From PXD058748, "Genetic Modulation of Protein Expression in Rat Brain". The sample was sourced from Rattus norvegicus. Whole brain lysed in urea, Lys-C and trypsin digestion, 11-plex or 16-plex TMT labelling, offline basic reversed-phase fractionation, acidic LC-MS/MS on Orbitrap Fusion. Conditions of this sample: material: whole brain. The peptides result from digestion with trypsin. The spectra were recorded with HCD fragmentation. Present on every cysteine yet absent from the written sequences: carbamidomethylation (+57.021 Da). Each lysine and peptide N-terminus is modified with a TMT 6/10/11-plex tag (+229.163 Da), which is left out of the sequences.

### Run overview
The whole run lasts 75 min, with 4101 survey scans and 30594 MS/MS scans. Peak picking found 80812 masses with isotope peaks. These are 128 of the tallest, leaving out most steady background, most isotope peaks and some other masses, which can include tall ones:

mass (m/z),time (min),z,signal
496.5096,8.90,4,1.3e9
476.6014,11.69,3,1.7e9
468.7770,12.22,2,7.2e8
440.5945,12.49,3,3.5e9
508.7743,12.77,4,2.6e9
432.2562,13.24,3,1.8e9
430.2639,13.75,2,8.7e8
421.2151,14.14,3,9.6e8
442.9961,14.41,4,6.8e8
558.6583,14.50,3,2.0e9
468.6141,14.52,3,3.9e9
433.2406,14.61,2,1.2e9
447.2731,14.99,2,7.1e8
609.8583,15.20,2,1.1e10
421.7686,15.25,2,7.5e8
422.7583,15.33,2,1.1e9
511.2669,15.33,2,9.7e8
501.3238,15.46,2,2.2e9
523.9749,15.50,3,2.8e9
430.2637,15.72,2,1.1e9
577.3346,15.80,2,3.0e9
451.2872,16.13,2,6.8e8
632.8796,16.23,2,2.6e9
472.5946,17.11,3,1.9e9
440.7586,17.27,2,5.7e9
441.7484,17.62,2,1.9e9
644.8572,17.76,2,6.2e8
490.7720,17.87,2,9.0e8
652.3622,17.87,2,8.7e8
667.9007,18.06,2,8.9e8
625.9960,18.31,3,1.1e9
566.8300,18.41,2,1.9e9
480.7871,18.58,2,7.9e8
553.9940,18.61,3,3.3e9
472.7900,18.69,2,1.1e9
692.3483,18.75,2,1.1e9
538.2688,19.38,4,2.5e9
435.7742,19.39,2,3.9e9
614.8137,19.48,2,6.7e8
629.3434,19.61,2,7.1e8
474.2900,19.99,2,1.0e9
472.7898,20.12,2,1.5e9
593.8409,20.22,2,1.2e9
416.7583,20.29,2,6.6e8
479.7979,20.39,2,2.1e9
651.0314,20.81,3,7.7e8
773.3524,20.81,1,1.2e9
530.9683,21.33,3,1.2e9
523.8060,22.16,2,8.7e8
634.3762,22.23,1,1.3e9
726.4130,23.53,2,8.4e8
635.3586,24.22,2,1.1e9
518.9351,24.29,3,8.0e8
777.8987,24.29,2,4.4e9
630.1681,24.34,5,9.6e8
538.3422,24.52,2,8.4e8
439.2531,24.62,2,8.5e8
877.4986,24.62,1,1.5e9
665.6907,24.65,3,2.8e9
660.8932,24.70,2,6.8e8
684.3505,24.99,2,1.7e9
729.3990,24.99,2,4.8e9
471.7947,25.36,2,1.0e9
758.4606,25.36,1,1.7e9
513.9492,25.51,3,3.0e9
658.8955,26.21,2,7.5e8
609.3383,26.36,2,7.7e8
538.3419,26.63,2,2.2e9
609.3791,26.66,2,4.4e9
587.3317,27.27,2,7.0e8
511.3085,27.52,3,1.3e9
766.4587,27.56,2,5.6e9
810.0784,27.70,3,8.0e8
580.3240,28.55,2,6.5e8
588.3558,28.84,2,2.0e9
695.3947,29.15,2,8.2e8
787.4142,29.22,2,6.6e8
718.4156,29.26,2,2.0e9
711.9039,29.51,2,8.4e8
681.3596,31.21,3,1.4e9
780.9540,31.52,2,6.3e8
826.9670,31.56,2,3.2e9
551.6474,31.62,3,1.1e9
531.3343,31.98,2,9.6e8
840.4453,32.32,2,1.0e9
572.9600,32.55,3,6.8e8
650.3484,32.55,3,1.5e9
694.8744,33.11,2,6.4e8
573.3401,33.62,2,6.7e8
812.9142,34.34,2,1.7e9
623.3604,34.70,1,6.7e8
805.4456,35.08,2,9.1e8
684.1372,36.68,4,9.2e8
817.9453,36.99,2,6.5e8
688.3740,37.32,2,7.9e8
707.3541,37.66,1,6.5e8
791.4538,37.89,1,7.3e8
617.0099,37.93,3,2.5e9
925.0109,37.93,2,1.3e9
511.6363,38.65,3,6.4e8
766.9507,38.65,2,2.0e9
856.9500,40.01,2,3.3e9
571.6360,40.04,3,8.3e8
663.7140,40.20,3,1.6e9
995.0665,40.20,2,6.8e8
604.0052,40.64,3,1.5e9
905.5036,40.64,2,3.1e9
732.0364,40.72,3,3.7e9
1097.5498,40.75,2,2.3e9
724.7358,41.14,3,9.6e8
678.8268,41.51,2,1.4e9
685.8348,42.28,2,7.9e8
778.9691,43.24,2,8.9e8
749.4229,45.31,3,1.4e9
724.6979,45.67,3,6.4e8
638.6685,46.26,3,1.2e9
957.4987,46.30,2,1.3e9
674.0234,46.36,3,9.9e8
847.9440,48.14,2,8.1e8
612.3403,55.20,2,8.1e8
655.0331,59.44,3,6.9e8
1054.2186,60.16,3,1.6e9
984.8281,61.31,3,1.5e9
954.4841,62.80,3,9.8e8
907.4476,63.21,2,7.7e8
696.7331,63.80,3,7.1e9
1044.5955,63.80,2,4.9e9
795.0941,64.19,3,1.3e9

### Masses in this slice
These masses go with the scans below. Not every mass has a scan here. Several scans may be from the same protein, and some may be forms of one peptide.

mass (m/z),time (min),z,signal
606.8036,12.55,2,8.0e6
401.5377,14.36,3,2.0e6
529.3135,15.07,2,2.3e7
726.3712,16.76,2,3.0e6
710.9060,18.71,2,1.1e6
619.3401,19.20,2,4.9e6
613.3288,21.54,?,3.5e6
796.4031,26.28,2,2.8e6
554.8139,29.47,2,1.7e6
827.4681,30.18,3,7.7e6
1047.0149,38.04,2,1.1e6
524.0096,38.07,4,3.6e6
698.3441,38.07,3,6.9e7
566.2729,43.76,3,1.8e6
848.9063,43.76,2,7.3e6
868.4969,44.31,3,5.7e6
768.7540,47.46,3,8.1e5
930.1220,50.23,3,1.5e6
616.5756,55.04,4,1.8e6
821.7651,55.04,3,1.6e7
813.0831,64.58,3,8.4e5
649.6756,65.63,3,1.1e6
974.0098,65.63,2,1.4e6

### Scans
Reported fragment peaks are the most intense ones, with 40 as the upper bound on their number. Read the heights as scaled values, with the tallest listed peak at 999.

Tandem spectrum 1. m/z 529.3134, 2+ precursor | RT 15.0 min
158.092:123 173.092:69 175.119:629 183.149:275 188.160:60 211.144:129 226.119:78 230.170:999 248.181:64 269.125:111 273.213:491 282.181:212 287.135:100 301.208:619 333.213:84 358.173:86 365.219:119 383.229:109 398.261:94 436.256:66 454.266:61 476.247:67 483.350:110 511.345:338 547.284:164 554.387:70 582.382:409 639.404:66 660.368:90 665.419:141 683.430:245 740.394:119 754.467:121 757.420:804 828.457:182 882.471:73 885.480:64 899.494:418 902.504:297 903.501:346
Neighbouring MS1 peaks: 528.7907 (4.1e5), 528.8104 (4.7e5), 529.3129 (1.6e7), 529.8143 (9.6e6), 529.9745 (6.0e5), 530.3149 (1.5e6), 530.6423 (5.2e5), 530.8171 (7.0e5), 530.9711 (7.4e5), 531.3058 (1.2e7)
Suggested sequence: APIATAER, probability 99%
Protein: Protein kinase C-binding protein NELL2 (Nell2, Q62918)
Fragment assignments: tag ion at 230.170 | y7 at 757.420 | y1 at 175.119 | b1 at 301.208 | a1 at 273.213 | b4 at 582.382 | b3 at 511.345 | int(PI-28) at 183.149 | b5 at 683.430 | int(PIA) at 282.181 | y5 at 547.284 | b5-18 at 665.419 | int(PI) at 211.144 | y1-17 at 158.092 | b6 at 754.467 | y7-17 at 740.394 | a3 at 483.350 | int(PIAT) at 383.229 | y2-17 at 287.135 | b2 at 398.261 | y6 at 660.368 | y3-17 at 358.173 | a4 at 554.387 | int(AT) at 173.092 | y4 at 476.247 | int(PIATA) at 454.266

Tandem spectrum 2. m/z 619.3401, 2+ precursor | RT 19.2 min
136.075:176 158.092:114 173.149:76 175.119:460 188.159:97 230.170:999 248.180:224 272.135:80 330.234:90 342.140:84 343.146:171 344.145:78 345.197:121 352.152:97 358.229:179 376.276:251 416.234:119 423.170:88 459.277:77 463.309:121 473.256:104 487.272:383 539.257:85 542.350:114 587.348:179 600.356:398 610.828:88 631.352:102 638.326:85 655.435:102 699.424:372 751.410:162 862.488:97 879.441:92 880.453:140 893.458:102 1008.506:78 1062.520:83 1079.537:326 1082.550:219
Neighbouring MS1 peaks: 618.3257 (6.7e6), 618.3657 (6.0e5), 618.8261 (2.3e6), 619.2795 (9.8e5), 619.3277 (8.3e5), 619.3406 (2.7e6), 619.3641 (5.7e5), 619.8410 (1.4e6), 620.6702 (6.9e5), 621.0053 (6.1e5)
Suggested sequence: QELVYSNR, probability 99%
Protein: Optineurin (Optn, Q8R5M4)
Fragment assignments: tag ion at 230.170 | y1 at 175.119 | b3 at 600.356 | b2 at 487.272 | b4 at 699.424 | b1 at 358.229 | imm(Y) at 136.075 | y6 at 751.410 | y7 at 880.453 | y1-17 at 158.092 | b5 at 862.488 | a1 at 330.234 | p-17(2+) at 610.828 | y5 at 638.326 | y4 at 539.257 | y2-17 at 272.135 | a2 at 459.277

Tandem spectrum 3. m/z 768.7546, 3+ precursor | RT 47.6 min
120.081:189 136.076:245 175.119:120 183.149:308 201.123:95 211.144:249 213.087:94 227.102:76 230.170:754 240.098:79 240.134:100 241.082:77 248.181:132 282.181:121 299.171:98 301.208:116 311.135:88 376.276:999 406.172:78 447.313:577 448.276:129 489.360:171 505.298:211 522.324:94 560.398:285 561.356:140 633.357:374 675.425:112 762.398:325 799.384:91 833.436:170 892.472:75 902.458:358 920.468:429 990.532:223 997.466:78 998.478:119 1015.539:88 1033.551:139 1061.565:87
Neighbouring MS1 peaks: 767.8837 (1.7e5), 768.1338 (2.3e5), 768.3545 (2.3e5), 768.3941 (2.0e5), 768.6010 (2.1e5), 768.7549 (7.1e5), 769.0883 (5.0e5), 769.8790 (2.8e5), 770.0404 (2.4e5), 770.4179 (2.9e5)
Suggested sequence: AFGQEASLPLAGEEDLAK, probability 99%
Protein: Zinc finger matrin-type protein 3 (Zmat3, O08781)
Fragment assignments: y1 at 376.276 | tag ion at 230.170 | y2 at 447.313 | b7 at 920.468 | b4 at 633.357 | b7-18 at 902.458 | b5 at 762.398 | int(LP-28) at 183.149 | y3 at 560.398 | int(LP) at 211.144 | y7 at 990.532 | b3 at 505.298 | imm(F) at 120.081 | b6 at 833.436 | b8 at 1033.551 | b2 at 448.276 | int(PLA) at 282.181 | b1 at 301.208 | y4 at 675.425 | int(SL) at 201.123 | b8-18 at 1015.539 | y8 at 1061.565 | a7 at 892.472

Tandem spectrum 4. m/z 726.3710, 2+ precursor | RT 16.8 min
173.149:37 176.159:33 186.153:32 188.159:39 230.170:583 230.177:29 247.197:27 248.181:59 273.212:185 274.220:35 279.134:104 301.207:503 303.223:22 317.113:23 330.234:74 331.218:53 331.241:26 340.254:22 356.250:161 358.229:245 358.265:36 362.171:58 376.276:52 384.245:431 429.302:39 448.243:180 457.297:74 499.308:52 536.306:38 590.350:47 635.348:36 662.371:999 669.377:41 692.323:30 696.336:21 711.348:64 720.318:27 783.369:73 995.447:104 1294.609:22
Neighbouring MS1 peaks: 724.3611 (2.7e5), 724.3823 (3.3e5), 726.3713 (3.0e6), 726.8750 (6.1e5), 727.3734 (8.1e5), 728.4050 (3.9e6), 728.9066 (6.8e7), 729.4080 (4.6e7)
Suggested sequence: QVPDSCCK, probability 99%
Protein: Tetraspanin-11 (Tspan11, Q568Y5)
Fragment assignments: tag ion at 230.170 | b1 at 358.229 | y6 at 995.447 | a1 at 330.234 | b2 at 457.297 | y4 at 783.369 | y1 at 376.276 | b4 at 669.377 | a2 at 429.302 | y2 at 536.306 | y1-18 at 358.265 | y3 at 696.336

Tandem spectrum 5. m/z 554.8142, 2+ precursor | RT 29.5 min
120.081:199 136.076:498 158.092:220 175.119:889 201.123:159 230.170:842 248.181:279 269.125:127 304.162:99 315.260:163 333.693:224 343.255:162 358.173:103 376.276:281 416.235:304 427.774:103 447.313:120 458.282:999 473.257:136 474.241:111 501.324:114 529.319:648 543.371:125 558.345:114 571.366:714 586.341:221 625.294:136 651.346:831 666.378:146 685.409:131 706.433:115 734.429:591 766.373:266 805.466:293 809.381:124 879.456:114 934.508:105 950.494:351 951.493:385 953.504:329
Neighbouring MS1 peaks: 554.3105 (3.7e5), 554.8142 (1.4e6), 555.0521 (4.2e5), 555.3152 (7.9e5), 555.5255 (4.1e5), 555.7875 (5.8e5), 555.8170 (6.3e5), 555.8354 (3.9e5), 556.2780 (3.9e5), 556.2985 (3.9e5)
Suggested sequence: IDIYAER, probability 99%
Protein: MORC family CW-type zinc finger 2 (Morc2, A0A0G2JWF7)
Fragment assignments: b2 at 458.282 | y1 at 175.119 | tag ion at 230.170 | y5 at 651.346 | b3 at 571.366 | b4 at 734.429 | imm(Y) at 136.076 | b5 at 805.466 | y6 at 766.373 | y1-17 at 158.092 | a1 at 315.260 | b1 at 343.255 | a3 at 543.371 | a4 at 706.433 | b6 at 934.508 | y3-17 at 358.173 | y2 at 304.162

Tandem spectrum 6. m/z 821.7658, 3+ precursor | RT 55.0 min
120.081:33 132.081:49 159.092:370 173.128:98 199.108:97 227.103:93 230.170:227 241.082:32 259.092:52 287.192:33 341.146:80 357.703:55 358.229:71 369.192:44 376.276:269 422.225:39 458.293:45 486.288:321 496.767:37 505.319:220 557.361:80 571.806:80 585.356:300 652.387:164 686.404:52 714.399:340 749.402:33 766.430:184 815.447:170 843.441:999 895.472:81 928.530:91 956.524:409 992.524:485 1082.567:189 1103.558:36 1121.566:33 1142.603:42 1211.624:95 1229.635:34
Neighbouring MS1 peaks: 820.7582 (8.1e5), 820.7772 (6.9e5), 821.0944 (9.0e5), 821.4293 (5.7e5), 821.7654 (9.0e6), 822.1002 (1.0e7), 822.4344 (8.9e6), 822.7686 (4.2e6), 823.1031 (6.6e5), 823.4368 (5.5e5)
Suggested sequence: GAQVEEIWSLEPENFEK, probability 99%
Protein: Ubiquitin carboxyl-terminal hydrolase (Uchl5, A0ABK0LGX9)
Fragment assignments: b6 at 843.441 | y6 at 992.524 | b7 at 956.524 | imm(W) at 159.092 | b5 at 714.399 | b3 at 486.288 | b4 at 585.356 | y1 at 376.276 | tag ion at 230.170 | y2 at 505.319 | y4 at 766.430 | a6 at 815.447 | y3 at 652.387 | int(EP-28) at 199.108 | b9-18 at 1211.624 | int(EP) at 227.103 | a7 at 928.530 | y5 at 895.472 | a4 at 557.361 | int(PEN) at 341.146 | b2 at 358.229 | a5 at 686.404 | int(EE) at 259.092 | a3 at 458.293 | b8 at 1142.603 | y6(2+) at 496.767 | y7-18 at 1103.558 | b9 at 1229.635 | y7 at 1121.566 | b1 at 287.192 | imm(F) at 120.081 | y4-17 at 749.402 | int(EE-18) at 241.082

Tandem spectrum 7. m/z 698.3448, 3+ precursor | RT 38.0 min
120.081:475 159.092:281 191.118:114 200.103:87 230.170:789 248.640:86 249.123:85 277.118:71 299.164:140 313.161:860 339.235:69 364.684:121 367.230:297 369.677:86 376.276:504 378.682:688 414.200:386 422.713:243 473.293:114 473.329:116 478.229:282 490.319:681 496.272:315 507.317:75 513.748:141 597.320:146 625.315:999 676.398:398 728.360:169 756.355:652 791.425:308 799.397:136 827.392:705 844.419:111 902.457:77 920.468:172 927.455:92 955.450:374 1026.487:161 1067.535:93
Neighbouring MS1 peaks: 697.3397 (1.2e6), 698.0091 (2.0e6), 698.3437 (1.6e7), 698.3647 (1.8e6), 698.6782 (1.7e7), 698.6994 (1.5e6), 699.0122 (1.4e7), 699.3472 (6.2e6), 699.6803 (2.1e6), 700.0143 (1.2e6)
Suggested sequence: HEEMAQAFEDWNK, probability 99%
Protein: 6-phosphogluconate dehydrogenase, decarboxylating (Pgd, P85968)
Fragment assignments: b3 at 625.315 | b3(2+) at 313.161 | tag ion at 230.170 | b5 at 827.392 | b4(2+) at 378.682 | y2 at 490.319 | b4 at 756.355 | y1 at 376.276 | imm(F) at 120.081 | y3 at 676.398 | b5(2+) at 414.200 | b6 at 955.450 | b2 at 496.272 | y4 at 791.425 | b1 at 367.230 | b6(2+) at 478.229 | imm(W) at 159.092 | y5 at 920.468 | a4 at 728.360 | b7 at 1026.487 | a3 at 597.320 | b7(2+) at 513.748 | a5 at 799.397 | y2-17 at 473.293 | y6 at 1067.535 | a6 at 927.455 | int(AQ) at 200.103 | b2(2+) at 248.640 | b4-18(2+) at 369.677 | int(FE-28) at 249.123 | y5-18 at 902.457 | int(FE) at 277.118 | a1 at 339.235

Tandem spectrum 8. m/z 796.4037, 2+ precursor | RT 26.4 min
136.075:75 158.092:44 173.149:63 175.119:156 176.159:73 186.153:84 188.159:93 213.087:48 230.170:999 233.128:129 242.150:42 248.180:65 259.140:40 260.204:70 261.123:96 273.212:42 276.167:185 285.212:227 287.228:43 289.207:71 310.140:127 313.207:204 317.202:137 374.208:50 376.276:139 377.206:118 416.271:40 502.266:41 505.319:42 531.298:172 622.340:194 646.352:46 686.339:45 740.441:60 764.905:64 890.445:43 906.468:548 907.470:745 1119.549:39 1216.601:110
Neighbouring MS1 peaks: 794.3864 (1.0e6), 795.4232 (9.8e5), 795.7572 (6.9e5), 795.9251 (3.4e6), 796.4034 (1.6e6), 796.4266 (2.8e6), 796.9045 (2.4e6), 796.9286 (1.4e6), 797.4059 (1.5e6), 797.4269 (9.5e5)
Suggested sequence: M[Oxidation]PPDPYLQETR, probability 99%
Protein: Proline-rich transmembrane protein 1 (Prrt1, Q6MG82)
Fragment assignments: tag ion at 230.170 | y7 at 906.468 | b4-64 at 622.340 | y2 at 276.167 | y1 at 175.119 | int(PPD) at 310.140 | b1 at 377.206 | imm(Y) at 136.075 | int(PYL) at 374.208 | y5 at 646.352 | b4 at 686.339 | y1-17 at 158.092 | int(PYLQ) at 502.266 | y2-17 at 259.140

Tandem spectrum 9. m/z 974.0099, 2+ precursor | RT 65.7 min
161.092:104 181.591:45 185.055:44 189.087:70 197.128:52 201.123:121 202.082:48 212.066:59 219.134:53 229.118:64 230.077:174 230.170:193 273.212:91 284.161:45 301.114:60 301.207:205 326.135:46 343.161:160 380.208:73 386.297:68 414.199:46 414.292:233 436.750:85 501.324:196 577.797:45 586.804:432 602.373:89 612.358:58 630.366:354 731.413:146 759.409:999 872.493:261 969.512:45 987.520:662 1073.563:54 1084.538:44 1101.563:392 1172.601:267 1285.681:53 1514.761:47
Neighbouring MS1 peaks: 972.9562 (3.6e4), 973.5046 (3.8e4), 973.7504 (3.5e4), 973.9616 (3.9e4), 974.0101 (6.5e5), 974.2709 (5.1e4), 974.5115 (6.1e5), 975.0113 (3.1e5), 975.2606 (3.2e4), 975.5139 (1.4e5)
Suggested sequence: AISEELDNALNDITSL, probability 99%
Protein: Tropomyosin beta chain (Tpm2, P58775)
Fragment assignments: b5 at 759.409 | b7 at 987.520 | b8 at 1101.563 | b4 at 630.366 | b9 at 1172.601 | b6 at 872.493 | b2 at 414.292 | b1 at 301.207 | b3 at 501.324 | tag ion at 230.170 | int(DN) at 230.077 | int(LDN) at 343.161 | a5 at 731.413 | y2-18 at 201.123 | int(TS-28) at 161.092 | a1 at 273.212 | a4 at 602.373 | int(TS) at 189.087 | a2 at 386.297 | int(LD) at 229.118 | int(DNA) at 301.114 | b4-18 at 612.358 | a8 at 1073.563 | y2 at 219.134 | b10 at 1285.681 | int(DN-28) at 202.082 | b12 at 1514.761 | int(LDNA) at 414.199 | b7-18 at 969.512 | b8-17 at 1084.538

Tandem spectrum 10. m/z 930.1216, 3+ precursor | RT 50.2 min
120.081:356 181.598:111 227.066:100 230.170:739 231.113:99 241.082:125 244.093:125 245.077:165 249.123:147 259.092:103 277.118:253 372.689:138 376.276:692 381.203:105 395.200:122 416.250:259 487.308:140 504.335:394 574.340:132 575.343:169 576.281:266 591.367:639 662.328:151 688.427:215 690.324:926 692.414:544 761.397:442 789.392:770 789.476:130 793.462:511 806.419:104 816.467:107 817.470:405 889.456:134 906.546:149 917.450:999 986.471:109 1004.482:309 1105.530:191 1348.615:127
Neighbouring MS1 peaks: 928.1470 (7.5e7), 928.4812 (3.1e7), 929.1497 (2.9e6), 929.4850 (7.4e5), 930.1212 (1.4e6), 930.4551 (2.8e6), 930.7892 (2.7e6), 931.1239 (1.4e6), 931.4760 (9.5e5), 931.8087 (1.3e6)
Suggested sequence: WCNVQSTQDEFEELTTSQK, probability 99%
Protein: Deoxycytidine kinase (Dck, P48769)
Fragment assignments: b5 at 917.450 | b3 at 690.324 | b4 at 789.392 | tag ion at 230.170 | y1 at 376.276 | y3 at 591.367 | y4 at 692.414 | y5 at 793.462 | a4 at 761.397 | y2 at 504.335 | imm(F) at 120.081 | b6 at 1004.482 | b2 at 576.281 | b1 at 416.250 | int(EF) at 277.118 | b7 at 1105.530 | int(DE) at 245.077 | a3 at 662.328 | y6 at 906.546 | int(EF-28) at 249.123 | y2-17 at 487.308 | a5 at 889.456 | y3-17 at 574.340 | b9 at 1348.615 | int(QD) at 244.093 | int(EE-18) at 241.082 | b6-18 at 986.471 | int(EE) at 259.092 | int(DE-18) at 227.066

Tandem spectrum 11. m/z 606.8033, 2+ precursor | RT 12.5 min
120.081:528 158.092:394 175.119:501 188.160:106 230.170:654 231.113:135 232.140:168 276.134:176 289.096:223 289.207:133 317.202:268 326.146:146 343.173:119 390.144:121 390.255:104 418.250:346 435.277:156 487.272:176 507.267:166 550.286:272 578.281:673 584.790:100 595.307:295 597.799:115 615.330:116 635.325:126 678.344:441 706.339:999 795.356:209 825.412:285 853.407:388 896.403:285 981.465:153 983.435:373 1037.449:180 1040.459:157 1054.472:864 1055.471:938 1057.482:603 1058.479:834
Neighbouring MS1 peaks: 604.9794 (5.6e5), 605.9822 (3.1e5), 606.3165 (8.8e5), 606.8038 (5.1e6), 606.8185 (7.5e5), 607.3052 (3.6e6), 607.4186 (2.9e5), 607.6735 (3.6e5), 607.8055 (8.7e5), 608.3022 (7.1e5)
Suggested sequence: STCQFQGR, probability 99%
Protein: Protein kinase C-binding protein NELL2 (Nell2, Q62918)
Fragment assignments: b4 at 706.339 | b3 at 578.281 | tag ion at 230.170 | imm(F) at 120.081 | y1 at 175.119 | a4 at 678.344 | y1-17 at 158.092 | b5 at 853.407 | b2 at 418.250 | a5 at 825.412 | y7 at 896.403 | a3 at 550.286 | b1 at 317.202 | int(CQ) at 289.096 | y6 at 795.356 | int(QF) at 276.134 | y2 at 232.140 | y4 at 507.267 | b6 at 981.465 | a1 at 289.207 | y5 at 635.325 | int(TCQ) at 390.144 | y3-17 at 343.173 | p-18(2+) at 597.799 | a2 at 390.255

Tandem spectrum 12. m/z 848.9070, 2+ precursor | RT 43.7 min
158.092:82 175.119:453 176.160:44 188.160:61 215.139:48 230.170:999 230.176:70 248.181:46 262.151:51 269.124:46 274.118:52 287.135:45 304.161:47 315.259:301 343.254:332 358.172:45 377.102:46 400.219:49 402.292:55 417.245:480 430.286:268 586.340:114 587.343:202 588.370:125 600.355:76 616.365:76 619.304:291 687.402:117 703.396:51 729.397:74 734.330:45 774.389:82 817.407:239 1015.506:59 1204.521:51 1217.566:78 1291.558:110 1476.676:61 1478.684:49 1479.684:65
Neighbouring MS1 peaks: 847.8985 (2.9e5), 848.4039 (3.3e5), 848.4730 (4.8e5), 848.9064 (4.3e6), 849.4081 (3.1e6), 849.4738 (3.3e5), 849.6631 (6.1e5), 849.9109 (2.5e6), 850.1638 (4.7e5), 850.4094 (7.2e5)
Suggested sequence: ISWAM[Oxidation]EDSDLER, probability 99%
Protein: Phytanoyl-CoA hydroxylase-interacting protein (Phyhip, Q568Z9)
Fragment assignments: tag ion at 230.170 | y3 at 417.245 | y1 at 175.119 | b1 at 343.254 | a1 at 315.259 | y5 at 619.304 | b2 at 430.286 | a3 at 588.370 | b4 at 687.402 | y1-17 at 158.092 | b3 at 616.365 | a2 at 402.292 | int(SW) at 274.118 | y3-17 at 400.219 | y2 at 304.161 | y6 at 734.330 | y2-17 at 287.135

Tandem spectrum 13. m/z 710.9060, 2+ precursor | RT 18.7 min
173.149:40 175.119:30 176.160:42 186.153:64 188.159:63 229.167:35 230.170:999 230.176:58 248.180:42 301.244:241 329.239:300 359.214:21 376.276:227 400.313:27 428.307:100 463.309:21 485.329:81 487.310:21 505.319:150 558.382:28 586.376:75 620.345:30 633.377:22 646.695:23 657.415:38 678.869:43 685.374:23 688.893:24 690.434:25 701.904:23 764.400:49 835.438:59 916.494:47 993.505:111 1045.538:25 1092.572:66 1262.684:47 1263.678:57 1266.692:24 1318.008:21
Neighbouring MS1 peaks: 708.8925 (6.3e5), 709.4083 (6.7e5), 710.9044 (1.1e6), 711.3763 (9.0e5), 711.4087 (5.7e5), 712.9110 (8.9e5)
Suggested sequence: VVGTAGSDEK, probability 99%
Protein: Prostaglandin reductase 1 (Ptgr1, P97584)
Fragment assignments: tag ion at 230.170 | b1 at 329.239 | a1 at 301.244 | y1 at 376.276 | y2 at 505.319 | y8 at 993.505 | b2 at 428.307 | b3 at 485.329 | b4 at 586.376 | y9 at 1092.572 | y6 at 835.438 | y5 at 764.400 | b8 at 916.494 | b5 at 657.415 | y3 at 620.345 | a4 at 558.382 | a2 at 400.313 | b9 at 1045.538 | p-18(2+) at 701.904 | y2-18 at 487.310

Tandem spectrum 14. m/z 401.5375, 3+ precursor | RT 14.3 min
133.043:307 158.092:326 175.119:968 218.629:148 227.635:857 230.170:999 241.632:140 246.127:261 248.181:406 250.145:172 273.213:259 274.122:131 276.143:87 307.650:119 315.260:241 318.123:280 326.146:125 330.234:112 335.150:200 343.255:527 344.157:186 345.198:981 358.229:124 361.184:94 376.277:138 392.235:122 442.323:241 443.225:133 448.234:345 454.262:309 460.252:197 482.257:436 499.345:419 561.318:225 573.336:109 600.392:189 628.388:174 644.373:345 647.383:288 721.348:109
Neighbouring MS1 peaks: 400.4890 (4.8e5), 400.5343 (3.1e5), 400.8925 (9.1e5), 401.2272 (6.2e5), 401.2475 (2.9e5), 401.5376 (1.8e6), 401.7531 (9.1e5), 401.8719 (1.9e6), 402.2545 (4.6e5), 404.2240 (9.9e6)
Suggested sequence: DHCLLCR, probability 99%
Protein: Multiple epidermal growth factor-like domains protein 8 (Megf8, Q9QYP0)
Fragment assignments: tag ion at 230.170 | b1 at 345.198 | y1 at 175.119 | b2 at 482.257 | y3 at 448.234 | y1-17 at 158.092 | a2 at 454.262 | imm(C(cam)) at 133.043 | y2-17 at 318.123 | y4 at 561.318 | y2 at 335.150 | b2(2+) at 241.632 | y5 at 721.348

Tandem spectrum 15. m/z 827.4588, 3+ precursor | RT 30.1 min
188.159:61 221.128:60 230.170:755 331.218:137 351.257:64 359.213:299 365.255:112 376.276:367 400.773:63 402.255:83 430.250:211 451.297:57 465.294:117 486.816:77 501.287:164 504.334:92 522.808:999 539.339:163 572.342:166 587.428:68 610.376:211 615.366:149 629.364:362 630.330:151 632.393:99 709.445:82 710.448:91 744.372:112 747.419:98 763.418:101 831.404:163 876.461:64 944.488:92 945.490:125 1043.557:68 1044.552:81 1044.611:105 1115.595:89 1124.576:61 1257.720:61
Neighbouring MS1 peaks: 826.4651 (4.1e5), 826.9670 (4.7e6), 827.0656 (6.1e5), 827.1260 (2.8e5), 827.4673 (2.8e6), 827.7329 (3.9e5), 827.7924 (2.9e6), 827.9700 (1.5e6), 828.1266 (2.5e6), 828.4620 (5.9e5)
Suggested sequence: KAAAEDVNVTFEDQQK, probability 99%
Protein: Prefoldin subunit 4 (Pfdn4, M0R5N4)
Fragment assignments: b6(2+) at 522.808 | tag ion at 230.170 | y1 at 376.276 | b8(2+) at 629.364 | b7(2+) at 572.342 | y3-17 at 615.366 | b5(2+) at 465.294 | b3(2+) at 365.255 | b6 at 1044.611 | y3 at 632.393 | y4 at 747.419 | y2 at 504.334 | b1 at 587.428 | y5 at 876.461 | b4(2+) at 400.773 | y7 at 1124.576 | b8 at 1257.720
Probably mixed in: EAAENSLVAYK, charge 2, m/z 826.97; its peaks: b2 at 430.250 | b3 at 501.287 | y2 at 539.339 | y3 at 610.376 | b4 at 630.330 | y4 at 709.445 | b5 at 744.372 | b6 at 831.404 | b7 at 944.488 | b8 at 1043.557

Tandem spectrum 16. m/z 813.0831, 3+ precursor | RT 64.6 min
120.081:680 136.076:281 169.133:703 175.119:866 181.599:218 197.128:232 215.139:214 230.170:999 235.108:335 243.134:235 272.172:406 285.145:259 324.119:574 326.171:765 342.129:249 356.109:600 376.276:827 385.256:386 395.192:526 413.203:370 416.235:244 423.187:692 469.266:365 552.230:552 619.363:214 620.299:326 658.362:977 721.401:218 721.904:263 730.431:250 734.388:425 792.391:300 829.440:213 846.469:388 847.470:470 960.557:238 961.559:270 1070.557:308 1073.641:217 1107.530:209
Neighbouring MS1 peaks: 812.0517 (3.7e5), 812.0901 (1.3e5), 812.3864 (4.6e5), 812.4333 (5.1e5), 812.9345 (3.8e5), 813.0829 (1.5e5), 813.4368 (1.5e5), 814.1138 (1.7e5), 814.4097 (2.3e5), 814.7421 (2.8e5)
Suggested sequence: ADLEPSLDFLDSLEYDIPR, probability 90%
Protein: Radial spoke head protein 9 homolog (Rsph9, A0A0G2KAI9)
Fragment assignments: tag ion at 230.170 | b4 at 658.362 | y1 at 175.119 | int(DIP) at 326.171 | imm(F) at 120.081 | y2 at 272.172 | y3 at 385.256 | int(PSLD) at 413.203 | b8 at 1070.557 | y6 at 792.391 | imm(Y) at 136.076 | b2 at 416.235 | y9 at 1107.530

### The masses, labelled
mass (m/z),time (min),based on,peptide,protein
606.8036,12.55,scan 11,STCQFQGR,Nell2
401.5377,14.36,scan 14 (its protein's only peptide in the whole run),DHCLLCR,Megf8 (rests on one peptide)
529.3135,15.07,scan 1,APIATAER,Nell2
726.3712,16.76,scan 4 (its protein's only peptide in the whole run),QVPDSCCK,Tspan11 (rests on one peptide)
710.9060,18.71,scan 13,VVGTAGSDEK,Ptgr1
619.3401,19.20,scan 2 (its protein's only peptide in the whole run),QELVYSNR,Optn (rests on one peptide)
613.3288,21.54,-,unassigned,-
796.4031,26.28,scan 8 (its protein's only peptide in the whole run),M[Oxidation]PPDPYLQETR,Prrt1 (rests on one peptide)
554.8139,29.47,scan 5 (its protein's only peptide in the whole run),IDIYAER,Morc2 (rests on one peptide)
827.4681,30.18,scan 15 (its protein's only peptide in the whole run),KAAAEDVNVTFEDQQK,Pfdn4 (rests on one peptide)
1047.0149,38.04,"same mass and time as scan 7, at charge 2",HEEMAQAFEDWNK,Pgd
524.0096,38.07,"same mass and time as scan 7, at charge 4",HEEMAQAFEDWNK,Pgd
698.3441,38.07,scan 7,HEEMAQAFEDWNK,Pgd
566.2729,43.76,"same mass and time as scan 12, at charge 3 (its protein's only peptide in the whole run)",ISWAM[Oxidation]EDSDLER,Phyhip (rests on one peptide)
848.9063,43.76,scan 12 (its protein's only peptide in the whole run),ISWAM[Oxidation]EDSDLER,Phyhip (rests on one peptide)
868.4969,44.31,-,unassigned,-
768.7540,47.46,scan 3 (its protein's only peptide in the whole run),AFGQEASLPLAGEEDLAK,Zmat3 (rests on one peptide)
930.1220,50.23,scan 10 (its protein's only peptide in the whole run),WCNVQSTQDEFEELTTSQK,Dck (rests on one peptide)
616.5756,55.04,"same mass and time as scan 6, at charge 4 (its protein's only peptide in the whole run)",GAQVEEIWSLEPENFEK,Uchl5 (rests on one peptide)
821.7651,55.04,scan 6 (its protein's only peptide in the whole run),GAQVEEIWSLEPENFEK,Uchl5 (rests on one peptide)
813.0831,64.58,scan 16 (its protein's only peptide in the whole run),ADLEPSLDFLDSLEYDIPR,Rsph9 (rests on one peptide)
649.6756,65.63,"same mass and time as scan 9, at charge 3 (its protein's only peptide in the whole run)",AISEELDNALNDITSL,Tpm2 (rests on one peptide)
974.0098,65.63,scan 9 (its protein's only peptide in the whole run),AISEELDNALNDITSL,Tpm2 (rests on one peptide)

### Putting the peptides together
- Scans 1 and 11: 2 peptides of Protein kinase C-binding protein NELL2 (Nell2, Q62918). These scans cover residues 72-79 and 335-342 of its 819 residues.